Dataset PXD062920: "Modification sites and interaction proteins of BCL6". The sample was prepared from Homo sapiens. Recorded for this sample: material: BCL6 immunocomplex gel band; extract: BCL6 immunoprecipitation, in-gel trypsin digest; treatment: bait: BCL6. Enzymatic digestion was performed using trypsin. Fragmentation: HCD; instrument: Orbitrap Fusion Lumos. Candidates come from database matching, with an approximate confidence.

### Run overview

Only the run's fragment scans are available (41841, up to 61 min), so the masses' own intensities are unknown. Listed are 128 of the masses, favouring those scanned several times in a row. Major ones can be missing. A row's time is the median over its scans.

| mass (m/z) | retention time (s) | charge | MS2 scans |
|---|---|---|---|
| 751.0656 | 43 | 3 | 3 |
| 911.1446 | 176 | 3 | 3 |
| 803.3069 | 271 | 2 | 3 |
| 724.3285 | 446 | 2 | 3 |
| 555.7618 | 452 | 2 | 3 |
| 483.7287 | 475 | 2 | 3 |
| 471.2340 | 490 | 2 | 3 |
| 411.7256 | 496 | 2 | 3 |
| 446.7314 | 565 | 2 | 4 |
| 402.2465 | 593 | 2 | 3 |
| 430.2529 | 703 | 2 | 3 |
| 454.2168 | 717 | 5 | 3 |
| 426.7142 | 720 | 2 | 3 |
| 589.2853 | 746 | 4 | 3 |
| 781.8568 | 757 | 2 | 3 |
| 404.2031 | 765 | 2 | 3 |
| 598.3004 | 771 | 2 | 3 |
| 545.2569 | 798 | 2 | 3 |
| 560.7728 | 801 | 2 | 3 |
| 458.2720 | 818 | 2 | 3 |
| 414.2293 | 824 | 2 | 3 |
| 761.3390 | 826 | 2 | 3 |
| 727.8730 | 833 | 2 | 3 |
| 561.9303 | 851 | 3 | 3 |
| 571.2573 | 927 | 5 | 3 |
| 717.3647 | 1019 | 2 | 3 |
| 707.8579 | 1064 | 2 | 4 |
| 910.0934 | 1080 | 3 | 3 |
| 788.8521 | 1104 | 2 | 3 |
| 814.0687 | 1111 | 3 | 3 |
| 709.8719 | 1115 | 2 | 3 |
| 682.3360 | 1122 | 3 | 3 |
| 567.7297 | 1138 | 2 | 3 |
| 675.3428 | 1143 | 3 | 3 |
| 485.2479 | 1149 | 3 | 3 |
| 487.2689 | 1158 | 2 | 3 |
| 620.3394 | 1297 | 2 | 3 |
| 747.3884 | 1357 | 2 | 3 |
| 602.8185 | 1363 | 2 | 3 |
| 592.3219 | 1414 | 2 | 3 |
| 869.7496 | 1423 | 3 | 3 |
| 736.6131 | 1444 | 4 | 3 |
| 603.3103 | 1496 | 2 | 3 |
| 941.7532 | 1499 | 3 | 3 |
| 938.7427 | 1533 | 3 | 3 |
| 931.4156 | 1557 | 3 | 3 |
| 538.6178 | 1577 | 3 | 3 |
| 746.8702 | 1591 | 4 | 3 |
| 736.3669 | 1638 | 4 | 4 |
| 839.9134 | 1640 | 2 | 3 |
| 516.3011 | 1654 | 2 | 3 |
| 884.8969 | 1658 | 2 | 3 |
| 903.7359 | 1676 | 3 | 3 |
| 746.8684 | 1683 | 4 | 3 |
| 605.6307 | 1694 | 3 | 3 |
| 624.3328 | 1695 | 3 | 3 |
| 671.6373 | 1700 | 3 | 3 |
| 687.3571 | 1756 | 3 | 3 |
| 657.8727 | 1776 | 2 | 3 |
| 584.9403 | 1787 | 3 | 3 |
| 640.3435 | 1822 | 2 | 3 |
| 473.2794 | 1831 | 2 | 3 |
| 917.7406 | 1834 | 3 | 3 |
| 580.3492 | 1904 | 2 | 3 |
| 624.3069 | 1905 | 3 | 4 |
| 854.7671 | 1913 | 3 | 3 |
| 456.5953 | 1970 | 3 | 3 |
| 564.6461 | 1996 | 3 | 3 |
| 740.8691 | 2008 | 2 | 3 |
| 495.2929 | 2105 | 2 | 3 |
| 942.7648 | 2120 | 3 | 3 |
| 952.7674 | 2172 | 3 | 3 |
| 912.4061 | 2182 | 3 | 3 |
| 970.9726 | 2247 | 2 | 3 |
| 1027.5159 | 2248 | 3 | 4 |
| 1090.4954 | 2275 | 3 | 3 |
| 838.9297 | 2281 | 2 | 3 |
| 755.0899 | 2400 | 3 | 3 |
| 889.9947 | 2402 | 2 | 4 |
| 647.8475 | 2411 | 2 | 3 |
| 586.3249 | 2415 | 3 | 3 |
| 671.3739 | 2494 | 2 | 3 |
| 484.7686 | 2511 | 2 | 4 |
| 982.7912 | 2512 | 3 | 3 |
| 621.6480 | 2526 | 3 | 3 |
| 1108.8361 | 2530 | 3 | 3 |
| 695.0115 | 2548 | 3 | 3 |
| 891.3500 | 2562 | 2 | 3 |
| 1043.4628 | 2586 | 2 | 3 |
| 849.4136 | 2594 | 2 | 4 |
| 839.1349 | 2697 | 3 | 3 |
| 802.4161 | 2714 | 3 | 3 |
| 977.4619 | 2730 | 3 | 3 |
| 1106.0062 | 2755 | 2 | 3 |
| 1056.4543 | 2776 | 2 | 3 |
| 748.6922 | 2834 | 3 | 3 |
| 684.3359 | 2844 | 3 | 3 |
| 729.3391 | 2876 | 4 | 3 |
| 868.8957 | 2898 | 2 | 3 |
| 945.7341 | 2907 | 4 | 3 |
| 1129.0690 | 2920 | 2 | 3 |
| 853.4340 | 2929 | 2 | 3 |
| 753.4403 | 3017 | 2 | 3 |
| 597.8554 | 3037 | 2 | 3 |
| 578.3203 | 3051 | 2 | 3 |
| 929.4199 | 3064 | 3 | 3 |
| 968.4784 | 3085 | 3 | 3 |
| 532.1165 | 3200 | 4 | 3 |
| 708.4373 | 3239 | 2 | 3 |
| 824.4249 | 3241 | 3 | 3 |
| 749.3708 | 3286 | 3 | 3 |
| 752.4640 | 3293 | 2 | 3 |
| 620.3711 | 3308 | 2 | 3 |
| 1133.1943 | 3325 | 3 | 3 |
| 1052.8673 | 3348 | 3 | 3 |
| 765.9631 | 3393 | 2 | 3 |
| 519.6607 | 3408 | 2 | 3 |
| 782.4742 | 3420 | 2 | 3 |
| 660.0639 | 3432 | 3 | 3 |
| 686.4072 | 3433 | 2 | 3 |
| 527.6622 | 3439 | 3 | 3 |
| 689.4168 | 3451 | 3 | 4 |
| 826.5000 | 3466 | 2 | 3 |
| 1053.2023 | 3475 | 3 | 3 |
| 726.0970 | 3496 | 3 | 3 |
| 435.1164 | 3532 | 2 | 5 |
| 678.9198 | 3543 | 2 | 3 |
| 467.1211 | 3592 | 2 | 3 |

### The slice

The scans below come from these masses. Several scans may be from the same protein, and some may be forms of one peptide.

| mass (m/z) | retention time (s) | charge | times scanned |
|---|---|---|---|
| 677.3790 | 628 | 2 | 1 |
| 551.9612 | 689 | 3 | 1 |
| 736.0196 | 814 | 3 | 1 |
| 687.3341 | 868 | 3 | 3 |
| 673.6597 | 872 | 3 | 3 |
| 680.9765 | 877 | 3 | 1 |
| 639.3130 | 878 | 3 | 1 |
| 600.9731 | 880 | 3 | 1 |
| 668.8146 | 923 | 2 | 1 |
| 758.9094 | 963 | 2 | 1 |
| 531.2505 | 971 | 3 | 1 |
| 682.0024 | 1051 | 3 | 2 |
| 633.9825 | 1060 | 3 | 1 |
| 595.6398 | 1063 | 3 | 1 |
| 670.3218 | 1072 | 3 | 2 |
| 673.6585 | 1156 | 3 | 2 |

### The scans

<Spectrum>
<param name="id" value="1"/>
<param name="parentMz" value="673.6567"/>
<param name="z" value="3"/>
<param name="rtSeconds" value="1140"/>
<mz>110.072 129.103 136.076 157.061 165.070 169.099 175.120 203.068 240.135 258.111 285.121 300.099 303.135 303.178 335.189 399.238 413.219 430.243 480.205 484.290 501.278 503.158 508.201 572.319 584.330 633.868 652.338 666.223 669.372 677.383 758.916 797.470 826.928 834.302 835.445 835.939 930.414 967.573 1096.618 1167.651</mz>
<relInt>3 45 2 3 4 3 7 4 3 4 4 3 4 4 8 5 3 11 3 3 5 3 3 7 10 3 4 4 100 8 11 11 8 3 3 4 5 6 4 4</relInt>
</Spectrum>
Peptide call: SDM[Oxidation]H[Oxidation]YSVAEGLKPAAPSAR
Est. probability: 90%
Other possibilities: none
Marked peaks:
m/z 110.072: Imm-H
m/z 136.076: Imm-Y
m/z 169.099: PA internal
m/z 175.120: y1
m/z 203.068: b2
m/z 240.135: PAA internal
m/z 258.111: AEG internal
m/z 335.189: y7++
m/z 399.238: y8++
m/z 413.219: y4-NH3
m/z 430.243: y4
m/z 484.290: y10++
m/z 501.278: y5
m/z 503.158: b4
m/z 572.319: y6
m/z 584.330: y12++
m/z 633.868: y13++
m/z 666.223: b5
m/z 669.372: y7
m/z 677.383: y14++
m/z 758.916: y15++
m/z 797.470: y8
m/z 826.928: y16-NH3++
m/z 835.445: y16++
m/z 967.573: y10
m/z 1096.618: y11
m/z 1167.651: y12

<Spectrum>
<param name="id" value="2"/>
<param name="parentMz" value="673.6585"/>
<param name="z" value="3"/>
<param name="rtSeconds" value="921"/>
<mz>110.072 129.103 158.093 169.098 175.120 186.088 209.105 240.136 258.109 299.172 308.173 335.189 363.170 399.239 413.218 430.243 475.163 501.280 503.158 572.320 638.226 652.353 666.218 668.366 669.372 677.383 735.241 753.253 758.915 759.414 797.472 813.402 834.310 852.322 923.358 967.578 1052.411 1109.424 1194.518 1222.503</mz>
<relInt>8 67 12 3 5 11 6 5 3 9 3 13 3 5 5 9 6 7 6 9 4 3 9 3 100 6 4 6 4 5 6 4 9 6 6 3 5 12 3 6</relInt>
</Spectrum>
The same precursor as scan 1, but 4 min earlier. A modification may sit on another residue here, which would move the fragments between the two sites. Recurring here: scan 1's y6, y7, y7++, y8, y8++, y10, y14++ and y15++.
Peptide call: SDM[Dioxidation]HYSVAEGLKPAAPSAR
Est. probability: 85%
Other possibilities: anything else [15%]
Marked peaks:
m/z 110.072: Imm-H
m/z 158.093: y1-NH3
m/z 169.098: PA internal
m/z 175.120: y1
m/z 240.136: PAA internal
m/z 258.109: AEG internal
m/z 335.189: y7++
m/z 399.239: y8++
m/z 413.218: y4-NH3
m/z 430.243: y4
m/z 475.163: a4
m/z 501.280: y5
m/z 503.158: b4
m/z 572.320: y6
m/z 638.226: a5
m/z 652.353: y7-NH3
m/z 666.218: b5
m/z 668.366: y14-H2O++
m/z 669.372: y7
m/z 677.383: y14++
m/z 735.241: b6-H2O
m/z 753.253: b6
m/z 758.915: y15++
m/z 759.414: y15++ M+1
m/z 797.472: y8
m/z 834.310: b7-H2O
m/z 852.322: b7
m/z 923.358: b8
m/z 967.578: y10
m/z 1052.411: b9
m/z 1109.424: b10
m/z 1194.518: a11
m/z 1222.503: b11

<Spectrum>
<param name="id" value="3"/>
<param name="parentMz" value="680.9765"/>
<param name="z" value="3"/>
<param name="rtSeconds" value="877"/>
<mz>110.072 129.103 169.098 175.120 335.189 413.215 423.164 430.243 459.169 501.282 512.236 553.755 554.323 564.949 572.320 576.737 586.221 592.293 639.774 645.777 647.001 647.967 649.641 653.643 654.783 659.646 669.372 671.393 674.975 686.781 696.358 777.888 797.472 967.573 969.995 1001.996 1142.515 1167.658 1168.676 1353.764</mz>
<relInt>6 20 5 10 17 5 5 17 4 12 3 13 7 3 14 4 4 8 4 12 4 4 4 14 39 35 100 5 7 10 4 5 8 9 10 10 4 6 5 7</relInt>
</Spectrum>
Compared with scan 1, the neutral mass is about 21.96 Da heavier. Recurring here: that scan's y4, y5, y6, y7, y7++, y8, y10 and y12.
Peptide call: SDM[Oxidation]HYSVAEGLKPAAPSAR with a calcium ion in place of two protons (+37.947 Da) (unlocalised)
Est. probability: 85%
Other possibilities: anything else [15%]
Marked peaks:
m/z 110.072: Imm-H
m/z 169.098: PA internal
m/z 175.120: y1
m/z 335.189: y7++
m/z 413.215: y4-NH3
m/z 430.243: y4
m/z 501.282: y5
m/z 572.320: y6
m/z 659.646: precursor-CH4SO+++
m/z 669.372: y7
m/z 674.975: precursor-H2O+++
m/z 686.781: b12++
m/z 797.472: y8
m/z 967.573: y10
m/z 1167.658: y12
m/z 1353.764: y14

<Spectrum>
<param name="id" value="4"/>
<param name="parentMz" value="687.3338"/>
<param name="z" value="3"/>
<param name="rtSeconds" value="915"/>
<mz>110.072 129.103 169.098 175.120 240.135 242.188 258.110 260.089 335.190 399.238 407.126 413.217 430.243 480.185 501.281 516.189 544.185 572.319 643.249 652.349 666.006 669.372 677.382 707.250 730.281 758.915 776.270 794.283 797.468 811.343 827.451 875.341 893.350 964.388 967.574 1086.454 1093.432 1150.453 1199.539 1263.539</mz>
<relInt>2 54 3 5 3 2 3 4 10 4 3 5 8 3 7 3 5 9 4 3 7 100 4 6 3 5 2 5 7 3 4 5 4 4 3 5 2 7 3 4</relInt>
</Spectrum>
Compared with scan 1, this peptide measures about 41.03 Da heavier. The peaks in common include that scan's y6, y7, y7++, y8, y8++, y10, y14++ and y15++. Shifted by that mass: that scan's b4 to 544.185, b5 to 707.250.
Peptide call: [Carbamidomethyl]-SDM[Oxidation]HYSVAEGLKPAAPSAR
Est. probability: 55%
Other possibilities: SD[Carbamidomethyl]M[Oxidation]HYSVAEGLKPAAPSAR [15%]; anything else [30%]
These differ only in where the modification sits.
Marked peaks (top candidate):
m/z 110.072: Imm-H
m/z 169.098: PA internal
m/z 175.120: y1
m/z 240.135: PAA internal
m/z 242.188: LK internal
m/z 258.110: AEG internal
m/z 260.089: b2
m/z 335.190: y7++
m/z 399.238: y8++
m/z 407.126: b3
m/z 413.217: y4-NH3
m/z 430.243: y4
m/z 480.185: b4-CH4SO
m/z 501.281: y5
m/z 516.189: a4
m/z 544.185: b4
m/z 572.319: y6
m/z 643.249: b5-CH4SO
m/z 652.349: y7-NH3
m/z 666.006: precursor-CH4SO+++
m/z 669.372: y7
m/z 677.382: y14++
m/z 707.250: b5
m/z 730.281: b6-CH4SO
m/z 758.915: y15++
m/z 776.270: b6-H2O
m/z 794.283: b6
m/z 797.468: y8
m/z 827.451: y16++
m/z 875.341: b7-H2O
m/z 893.350: b7
m/z 964.388: b8
m/z 967.574: y10
m/z 1086.454: b10-CH4SO
m/z 1093.432: b9
m/z 1150.453: b10
m/z 1199.539: b11-CH4SO
m/z 1263.539: b11

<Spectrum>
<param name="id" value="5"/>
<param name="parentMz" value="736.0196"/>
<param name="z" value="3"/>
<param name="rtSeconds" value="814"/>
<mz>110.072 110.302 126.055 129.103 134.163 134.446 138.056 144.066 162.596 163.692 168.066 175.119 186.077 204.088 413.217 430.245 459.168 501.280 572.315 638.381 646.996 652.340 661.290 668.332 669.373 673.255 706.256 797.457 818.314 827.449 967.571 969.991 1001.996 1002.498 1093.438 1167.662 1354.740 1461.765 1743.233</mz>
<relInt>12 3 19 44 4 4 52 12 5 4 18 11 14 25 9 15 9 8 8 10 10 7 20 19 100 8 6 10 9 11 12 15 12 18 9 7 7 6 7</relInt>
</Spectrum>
Peptide call: SDM[Oxidation]HYSVAEGLKPAAPSAR with O-linked sugar of composition HexNAc1 (+203.079 Da); the site is not settled
Est. probability: 90%
Other possibilities: none
Marked peaks:
m/z 110.072: Imm-H
m/z 138.056: HexNAc fragment
m/z 144.066: HexNAc fragment
m/z 168.066: HexNAc-2H2O
m/z 175.119: y1
m/z 186.077: HexNAc-H2O
m/z 204.088: HexNAc
m/z 413.217: y4-NH3
m/z 430.245: y4
m/z 501.280: y5
m/z 572.315: y6
m/z 652.340: y7-NH3
m/z 668.332: Y0+++
m/z 669.373: y7
m/z 797.457: y8
m/z 818.314: b7-H2O
m/z 827.449: y16++
m/z 967.571: y10
m/z 1001.996: Y0++
m/z 1002.498: Y0++ M+1
m/z 1093.438: b10
m/z 1167.662: y12

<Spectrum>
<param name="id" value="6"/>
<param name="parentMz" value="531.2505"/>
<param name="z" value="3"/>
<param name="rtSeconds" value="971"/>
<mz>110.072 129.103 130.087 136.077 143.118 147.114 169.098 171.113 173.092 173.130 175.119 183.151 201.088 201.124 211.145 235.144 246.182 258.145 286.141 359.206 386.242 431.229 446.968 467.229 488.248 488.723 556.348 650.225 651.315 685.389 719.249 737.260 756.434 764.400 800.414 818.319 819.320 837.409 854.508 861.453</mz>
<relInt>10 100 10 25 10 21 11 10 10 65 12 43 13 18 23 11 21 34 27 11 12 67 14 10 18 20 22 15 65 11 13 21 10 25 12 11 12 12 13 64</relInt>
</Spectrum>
Peptide call: SDM[Oxidation]HYSVAEGLKPAA
Est. probability: 95%
Other possibilities: SDMH[Oxidation]YSVAEGLKPAA [5%]
These differ only in where the modification sits.
Marked peaks (top candidate):
m/z 110.072: Imm-H
m/z 136.077: Imm-Y
m/z 258.145: y3
m/z 386.242: y4
m/z 556.348: y6
m/z 650.225: b5
m/z 685.389: y7
m/z 719.249: b6-H2O
m/z 737.260: b6
m/z 756.434: y8
m/z 818.319: b7-H2O
m/z 819.320: b7-H2O M+1

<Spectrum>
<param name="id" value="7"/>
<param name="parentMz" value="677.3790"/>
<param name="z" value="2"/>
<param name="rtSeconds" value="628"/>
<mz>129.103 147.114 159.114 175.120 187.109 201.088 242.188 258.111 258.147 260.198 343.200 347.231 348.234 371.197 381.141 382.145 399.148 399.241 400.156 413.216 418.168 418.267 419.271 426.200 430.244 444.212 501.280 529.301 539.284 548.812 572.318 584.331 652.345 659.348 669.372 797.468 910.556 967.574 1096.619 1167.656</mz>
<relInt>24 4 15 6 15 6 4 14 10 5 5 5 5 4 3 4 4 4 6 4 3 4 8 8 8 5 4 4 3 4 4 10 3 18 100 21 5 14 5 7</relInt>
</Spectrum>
Compared with scan 1, the neutral mass is about 665.20 Da lighter. The peaks in common include scan 1's y6, y7, y8, y8++, y10, y11, y12 and y12++.
Peptide call: SVAEGLKPAAPSAR
Est. probability: 99%
Other possibilities: none
Marked peaks:
m/z 159.114: a2
m/z 175.120: y1
m/z 187.109: b2
m/z 201.088: AE internal
m/z 242.188: LK internal
m/z 258.111: AEG internal
m/z 258.147: b3
m/z 343.200: b7++
m/z 371.197: AEGL internal
m/z 399.241: y8++
m/z 413.216: y4-NH3
m/z 426.200: b5-H2O
m/z 430.244: y4
m/z 444.212: b5
m/z 501.280: y5
m/z 539.284: b6-H2O
m/z 548.812: y11++
m/z 572.318: y6
m/z 584.331: y12++
m/z 652.345: y7-NH3
m/z 669.372: y7
m/z 797.468: y8
m/z 910.556: y9
m/z 967.574: y10
m/z 1096.619: y11
m/z 1167.656: y12

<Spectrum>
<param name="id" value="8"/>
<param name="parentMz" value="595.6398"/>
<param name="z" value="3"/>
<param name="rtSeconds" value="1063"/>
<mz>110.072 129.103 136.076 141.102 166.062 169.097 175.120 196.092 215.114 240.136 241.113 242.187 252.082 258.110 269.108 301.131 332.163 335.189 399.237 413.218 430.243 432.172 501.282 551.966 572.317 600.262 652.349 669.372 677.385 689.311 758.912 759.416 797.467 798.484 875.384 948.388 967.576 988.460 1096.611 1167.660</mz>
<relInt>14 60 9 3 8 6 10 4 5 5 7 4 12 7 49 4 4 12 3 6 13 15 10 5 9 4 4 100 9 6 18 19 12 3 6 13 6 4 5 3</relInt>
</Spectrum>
Relative to scan 7, the neutral mass is about 431.15 Da heavier. The peaks in common include scan 7's y5, y6, y7, y8, y8++, y10, y11 and y12. Shifted by that mass: scan 7's b3 to 689.311 (b6 here), b5 to 875.384 (b8 here).
Peptide call: MHYSVAEGLKPAAPSAR
Est. probability: 99%
Other possibilities: none
Marked peaks:
m/z 110.072: Imm-H
m/z 136.076: Imm-Y
m/z 141.102: PA-CO internal
m/z 169.097: PA internal
m/z 175.120: y1
m/z 240.136: PAA internal
m/z 241.113: a2
m/z 242.187: LK internal
m/z 258.110: AEG internal
m/z 269.108: b2
m/z 301.131: HY internal
m/z 335.189: y7++
m/z 399.237: y8++
m/z 413.218: y4-NH3
m/z 430.243: y4
m/z 432.172: b3
m/z 501.282: y5
m/z 551.966: y16+++
m/z 572.317: y6
m/z 600.262: b5-H2O
m/z 652.349: y7-NH3
m/z 669.372: y7
m/z 677.385: y14++
m/z 689.311: b6
m/z 758.912: y15++
m/z 759.416: y15++ M+1
m/z 797.467: y8
m/z 875.384: b8
m/z 967.576: y10
m/z 988.460: b9
m/z 1096.611: y11
m/z 1167.660: y12

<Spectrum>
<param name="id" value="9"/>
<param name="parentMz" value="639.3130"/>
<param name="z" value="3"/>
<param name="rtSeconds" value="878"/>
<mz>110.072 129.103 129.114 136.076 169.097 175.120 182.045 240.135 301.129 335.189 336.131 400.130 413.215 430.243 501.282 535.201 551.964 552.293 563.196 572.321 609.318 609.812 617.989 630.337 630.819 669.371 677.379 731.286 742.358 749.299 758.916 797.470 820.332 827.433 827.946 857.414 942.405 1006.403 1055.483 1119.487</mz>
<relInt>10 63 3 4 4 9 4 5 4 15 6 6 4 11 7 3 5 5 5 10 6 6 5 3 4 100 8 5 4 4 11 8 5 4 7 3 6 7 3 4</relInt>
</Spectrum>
Against scan 1, this peptide measures about 103.03 Da lighter. Recurring here: that scan's y4, y5, y6, y7, y7++, y8, y14++ and y15++. Shifted by that mass: that scan's b4 to 400.130 (b3 here), b5 to 563.196 (b4 here).
Peptide call: DM[Oxidation]HYSVAEGLKPAAPSAR
Est. probability: 95%
Other possibilities: none
Marked peaks:
m/z 110.072: Imm-H
m/z 129.114: Imm-R
m/z 136.076: Imm-Y
m/z 169.097: PA internal
m/z 175.120: y1
m/z 240.135: PAA internal
m/z 301.129: HY internal
m/z 335.189: y7++
m/z 336.131: b3-CH4SO
m/z 400.130: b3
m/z 413.215: y4-NH3
m/z 430.243: y4
m/z 501.282: y5
m/z 535.201: a4
m/z 551.964: y16+++
m/z 552.293: y16+++ M+1
m/z 563.196: b4
m/z 572.321: y6
m/z 617.989: precursor-CH4SO+++
m/z 669.371: y7
m/z 677.379: y14++
m/z 731.286: b6-H2O
m/z 749.299: b6
m/z 758.916: y15++
m/z 797.470: y8
m/z 820.332: b7
m/z 827.433: y16++
m/z 942.405: b9-CH4SO
m/z 1006.403: b9
m/z 1055.483: b10-CH4SO
m/z 1119.487: b10

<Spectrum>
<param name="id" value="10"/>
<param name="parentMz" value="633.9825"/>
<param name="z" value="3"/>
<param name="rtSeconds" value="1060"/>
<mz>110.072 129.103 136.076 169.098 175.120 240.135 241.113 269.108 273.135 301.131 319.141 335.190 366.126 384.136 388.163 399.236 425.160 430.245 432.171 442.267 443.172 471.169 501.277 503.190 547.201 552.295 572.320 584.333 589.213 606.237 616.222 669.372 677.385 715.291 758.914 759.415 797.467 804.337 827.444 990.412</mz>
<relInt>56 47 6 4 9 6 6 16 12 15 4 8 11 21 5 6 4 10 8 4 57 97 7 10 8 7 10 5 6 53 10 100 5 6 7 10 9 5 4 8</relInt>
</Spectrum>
Compared with scan 9, the neutral mass is about 15.99 Da lighter. Shared peaks include that scan's y5, y6, y7, y7++, y8, y14++, y15++ and y16++. Shifted by that mass: that scan's b3 to 384.136, b4 to 547.201, b7 to 804.337, b9 to 990.412.
Peptide call: DMHYSVAEGLKPAAPSAR
Est. probability: 99%
Other possibilities: none
Marked peaks:
m/z 110.072: Imm-H
m/z 136.076: Imm-Y
m/z 169.098: PA internal
m/z 175.120: y1
m/z 240.135: PAA internal
m/z 241.113: MH-CO internal
m/z 269.108: MH internal
m/z 273.135: HY-CO internal
m/z 301.131: HY internal
m/z 335.190: y7++
m/z 366.126: b3-H2O
m/z 384.136: b3
m/z 388.163: HYS internal
m/z 399.236: y8++
m/z 430.245: y4
m/z 432.171: MHY internal
m/z 501.277: y5
m/z 547.201: b4
m/z 572.320: y6
m/z 584.333: y12++
m/z 616.222: b5-H2O
m/z 669.372: y7
m/z 677.385: y14++
m/z 715.291: b6-H2O
m/z 758.914: y15++
m/z 759.415: y15++ M+1
m/z 797.467: y8
m/z 804.337: b7
m/z 827.444: y16++
m/z 990.412: b9

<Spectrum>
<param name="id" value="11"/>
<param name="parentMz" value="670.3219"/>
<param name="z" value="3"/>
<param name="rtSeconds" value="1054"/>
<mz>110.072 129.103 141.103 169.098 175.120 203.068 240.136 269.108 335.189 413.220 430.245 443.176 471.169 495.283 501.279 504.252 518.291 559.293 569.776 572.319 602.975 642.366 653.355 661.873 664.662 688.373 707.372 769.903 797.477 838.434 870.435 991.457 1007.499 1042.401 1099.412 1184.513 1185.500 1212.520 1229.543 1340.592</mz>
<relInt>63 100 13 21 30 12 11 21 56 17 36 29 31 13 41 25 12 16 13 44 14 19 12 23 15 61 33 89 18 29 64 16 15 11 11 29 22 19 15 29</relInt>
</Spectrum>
Against scan 1, the neutral mass is about 10.00 Da lighter. Shared peaks include scan 1's b2, y1, y4, y5, y6, y7++ and y8.
Peptide call: SDMHYSVAEGLKPAAPSAR plus a sodium ion in place of a proton (+21.982 Da), site not determined
Est. probability: 90%
Other possibilities: none
Marked peaks:
m/z 110.072: Imm-H
m/z 141.103: PA-CO internal
m/z 169.098: PA internal
m/z 175.120: y1
m/z 203.068: b2
m/z 240.136: PAA internal
m/z 269.108: MH internal
m/z 335.189: y7++
m/z 413.220: y4-NH3
m/z 430.245: y4
m/z 443.176: a4
m/z 471.169: b4
m/z 501.279: y5
m/z 559.293: y16+++
m/z 572.319: y6
m/z 602.975: y17+++
m/z 664.662: precursor-NH3+++
m/z 688.373: y14++
m/z 769.903: y15++
m/z 797.477: y8
m/z 838.434: y16++
m/z 1042.401: b9
m/z 1099.412: b10
m/z 1184.513: a11
m/z 1212.520: b11
m/z 1340.592: b12

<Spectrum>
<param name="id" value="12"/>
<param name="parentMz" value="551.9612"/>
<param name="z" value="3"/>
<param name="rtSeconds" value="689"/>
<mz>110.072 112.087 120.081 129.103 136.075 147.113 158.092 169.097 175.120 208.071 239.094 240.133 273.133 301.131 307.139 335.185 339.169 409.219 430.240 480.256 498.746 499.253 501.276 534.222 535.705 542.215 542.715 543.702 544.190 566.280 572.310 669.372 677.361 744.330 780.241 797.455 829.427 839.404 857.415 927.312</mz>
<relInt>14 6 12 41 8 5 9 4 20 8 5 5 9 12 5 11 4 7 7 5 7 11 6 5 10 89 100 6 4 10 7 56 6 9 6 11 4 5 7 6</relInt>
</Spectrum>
Compared with scan 8, this peptide measures about 131.04 Da lighter. The peaks in common include scan 8's y1, y4, y5, y6, y7, y7++ and y8. Shifted by that mass: that scan's b3 to 301.131 (b2 here), b9 to 857.415 (b8 here).
Peptide call: HYSVAEGLKPAAPSAR
Est. probability: 99%
Other possibilities: none
Marked peaks:
m/z 110.072: Imm-H
m/z 112.087: Imm-R-NH3
m/z 136.075: Imm-Y
m/z 158.092: y1-NH3
m/z 175.120: y1
m/z 240.133: PAA internal
m/z 273.133: a2
m/z 301.131: b2
m/z 335.185: y7++
m/z 430.240: y4
m/z 501.276: y5
m/z 572.310: y6
m/z 669.372: y7
m/z 744.330: b7
m/z 797.455: y8
m/z 839.404: b8-H2O
m/z 857.415: b8

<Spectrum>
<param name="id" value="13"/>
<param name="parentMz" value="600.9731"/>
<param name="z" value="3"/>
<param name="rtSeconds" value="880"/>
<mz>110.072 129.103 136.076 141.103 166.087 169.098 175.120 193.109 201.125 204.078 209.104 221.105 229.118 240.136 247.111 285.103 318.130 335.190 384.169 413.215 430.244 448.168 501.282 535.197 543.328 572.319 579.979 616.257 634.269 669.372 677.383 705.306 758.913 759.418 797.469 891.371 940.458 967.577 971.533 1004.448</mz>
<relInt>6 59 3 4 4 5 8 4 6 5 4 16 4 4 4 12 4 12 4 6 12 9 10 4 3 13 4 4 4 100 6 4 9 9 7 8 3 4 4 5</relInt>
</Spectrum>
Compared with scan 8, this peptide measures about 16.00 Da heavier. Shared peaks include that scan's y5, y6, y7, y7++, y8, y10, y14++ and y15++. Moved by the same mass: scan 8's b2 to 285.103, b3 to 448.168, b6 to 705.306, b8 to 891.371, b9 to 1004.448.
Peptide call: M[Oxidation]HYSVAEGLKPAAPSAR
Est. probability: 95%
Other possibilities: MH[Oxidation]YSVAEGLKPAAPSAR [5%]
These differ only in where the modification sits.
Marked peaks (top candidate):
m/z 110.072: Imm-H
m/z 136.076: Imm-Y
m/z 141.103: PA-CO internal
m/z 169.098: PA internal
m/z 175.120: y1
m/z 221.105: b2-CH4SO
m/z 240.136: PAA internal
m/z 285.103: b2
m/z 335.190: y7++
m/z 384.169: b3-CH4SO
m/z 413.215: y4-NH3
m/z 430.244: y4
m/z 448.168: b3
m/z 501.282: y5
m/z 535.197: b4
m/z 572.319: y6
m/z 616.257: b5-H2O
m/z 634.269: b5
m/z 669.372: y7
m/z 677.383: y14++
m/z 705.306: b6
m/z 758.913: y15++
m/z 759.418: y15++ M+1
m/z 797.469: y8
m/z 891.371: b8
m/z 940.458: b9-CH4SO
m/z 967.577: y10
m/z 1004.448: b9

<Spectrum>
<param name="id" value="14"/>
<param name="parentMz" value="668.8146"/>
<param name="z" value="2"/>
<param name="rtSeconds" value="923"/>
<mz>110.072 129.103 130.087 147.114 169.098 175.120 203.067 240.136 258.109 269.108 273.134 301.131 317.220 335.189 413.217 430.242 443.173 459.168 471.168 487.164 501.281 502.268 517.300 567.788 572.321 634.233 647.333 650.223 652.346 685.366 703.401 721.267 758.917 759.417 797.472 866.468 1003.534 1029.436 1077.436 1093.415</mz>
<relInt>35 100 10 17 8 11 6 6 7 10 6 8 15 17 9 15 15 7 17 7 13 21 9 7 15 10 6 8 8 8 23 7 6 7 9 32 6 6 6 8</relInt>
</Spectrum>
Relative to scan 11, this peptide measures about 672.33 Da lighter. Recurring here: scan 11's b2 and b4. Moved by the same mass, divided by the ion's charge: scan 11's y16++ to 502.268 (y9++ here).
Peptide call: SDMHYSVAEGLK
Est. probability: 99%
Other possibilities: none
Marked peaks:
m/z 110.072: Imm-H
m/z 129.103: y1-H2O
m/z 130.087: y1-NH3
m/z 147.114: y1
m/z 203.067: b2
m/z 258.109: AEG internal
m/z 269.108: MH internal
m/z 273.134: HY-CO internal
m/z 301.131: HY internal
m/z 317.220: y3
m/z 443.173: a4
m/z 471.168: b4
m/z 502.268: y9++
m/z 517.300: y5
m/z 567.788: y10++
m/z 634.233: b5
m/z 703.401: y7
m/z 721.267: b6
m/z 866.468: y8
m/z 1003.534: y9
m/z 1077.436: b10

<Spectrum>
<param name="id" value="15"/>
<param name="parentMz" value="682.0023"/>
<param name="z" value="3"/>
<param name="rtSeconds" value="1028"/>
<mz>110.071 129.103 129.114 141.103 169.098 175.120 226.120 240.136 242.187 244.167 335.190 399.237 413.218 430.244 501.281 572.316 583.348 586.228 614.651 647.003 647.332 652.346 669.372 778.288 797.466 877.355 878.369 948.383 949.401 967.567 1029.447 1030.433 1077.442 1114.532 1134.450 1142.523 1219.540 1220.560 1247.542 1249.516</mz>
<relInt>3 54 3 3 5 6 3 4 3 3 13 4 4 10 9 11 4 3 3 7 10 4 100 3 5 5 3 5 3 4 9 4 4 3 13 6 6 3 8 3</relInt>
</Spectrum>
Peptide call: [Carbamidomethyl]-SDMHYSVAEGLKPAAPSAR
Est. probability: 30%
Other possibilities: SDMH[Carbamidomethyl]YSVAEGLKPAAPSAR [25%]; SD[Carbamidomethyl]MHYSVAEGLKPAAPSAR [15%]; anything else [30%]
These differ only in where the modification sits.
Marked peaks (top candidate):
m/z 110.071: Imm-H
m/z 129.114: Imm-R
m/z 141.103: PA-CO internal
m/z 169.098: PA internal
m/z 175.120: y1
m/z 240.136: PAA internal
m/z 242.187: LK internal
m/z 335.190: y7++
m/z 399.237: y8++
m/z 413.218: y4-NH3
m/z 430.244: y4
m/z 501.281: y5
m/z 572.316: y6
m/z 652.346: y7-NH3
m/z 669.372: y7
m/z 778.288: b6
m/z 797.466: y8
m/z 877.355: b7
m/z 967.567: y10
m/z 1077.442: b9
m/z 1134.450: b10
m/z 1219.540: a11
m/z 1247.542: b11

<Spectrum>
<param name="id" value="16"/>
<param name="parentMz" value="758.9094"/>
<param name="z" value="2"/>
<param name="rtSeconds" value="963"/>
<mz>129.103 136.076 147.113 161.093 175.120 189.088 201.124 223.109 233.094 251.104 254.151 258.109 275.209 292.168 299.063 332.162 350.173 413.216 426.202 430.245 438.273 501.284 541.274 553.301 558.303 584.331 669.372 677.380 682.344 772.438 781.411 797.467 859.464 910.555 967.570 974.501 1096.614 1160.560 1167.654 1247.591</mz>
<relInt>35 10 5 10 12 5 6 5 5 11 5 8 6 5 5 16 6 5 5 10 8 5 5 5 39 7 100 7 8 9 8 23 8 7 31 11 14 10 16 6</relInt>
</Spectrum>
Relative to scan 12, this peptide measures about 137.06 Da lighter. Shared peaks include that scan's y1, y4, y5, y7 and y8.
Peptide call: YSVAEGLKPAAPSAR
Est. probability: 99%
Other possibilities: none
Marked peaks:
m/z 136.076: Imm-Y
m/z 175.120: y1
m/z 223.109: a2
m/z 233.094: b2-H2O
m/z 251.104: b2
m/z 258.109: AEG internal
m/z 332.162: b3-H2O
m/z 350.173: b3
m/z 413.216: y4-NH3
m/z 430.245: y4
m/z 501.284: y5
m/z 584.331: y12++
m/z 669.372: y7
m/z 677.380: y14++
m/z 797.467: y8
m/z 910.555: y9
m/z 967.570: y10
m/z 1096.614: y11
m/z 1167.654: y12

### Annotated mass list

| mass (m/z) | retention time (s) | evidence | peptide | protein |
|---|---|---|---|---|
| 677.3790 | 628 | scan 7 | SVAEGLKPAAPSAR | BCL6 |
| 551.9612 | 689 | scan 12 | HYSVAEGLKPAAPSAR | BCL6 |
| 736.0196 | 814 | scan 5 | SDM[Oxidation]HYSVAEGLKPAAPSAR and O-linked sugar of composition HexNAc1 (+203.079 Da), position not fixed by the fragments | BCL6 |
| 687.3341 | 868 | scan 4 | [Carbamidomethyl]-SDM[Oxidation]HYSVAEGLKPAAPSAR (uncertain) | BCL6, if the peptide is right |
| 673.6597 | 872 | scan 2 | SDM[Dioxidation]HYSVAEGLKPAAPSAR | BCL6 |
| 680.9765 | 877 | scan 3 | SDM[Oxidation]HYSVAEGLKPAAPSAR + a calcium ion in place of two protons (+37.947 Da) (site open) | BCL6 |
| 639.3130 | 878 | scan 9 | DM[Oxidation]HYSVAEGLKPAAPSAR | BCL6 |
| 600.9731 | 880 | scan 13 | M[Oxidation]HYSVAEGLKPAAPSAR (site uncertain) | BCL6 |
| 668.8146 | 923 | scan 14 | SDMHYSVAEGLK | BCL6 |
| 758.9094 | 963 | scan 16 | YSVAEGLKPAAPSAR | BCL6 |
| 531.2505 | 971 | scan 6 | SDM[Oxidation]HYSVAEGLKPAA (site uncertain) | BCL6 |
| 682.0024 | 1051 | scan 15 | [Carbamidomethyl]-SDMHYSVAEGLKPAAPSAR (only a guess) | BCL6, if the peptide is right |
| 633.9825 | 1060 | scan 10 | DMHYSVAEGLKPAAPSAR | BCL6 |
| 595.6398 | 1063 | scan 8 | MHYSVAEGLKPAAPSAR | BCL6 |
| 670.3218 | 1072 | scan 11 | SDMHYSVAEGLKPAAPSAR + a sodium ion in place of a proton (+21.982 Da) (site open) | BCL6 |
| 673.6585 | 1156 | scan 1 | SDM[Oxidation]H[Oxidation]YSVAEGLKPAAPSAR | BCL6 |

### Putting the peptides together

- Scans 1, 2, 3, 5, 6, 7, 8, 9, 10, 11, 12, 13, 14 and 16: 8 peptides of B-cell lymphoma 6 protein (BCL6, P41182). These scans cover residues 271-289 of its 706 residues. Scans 4 and 15 may belong here too.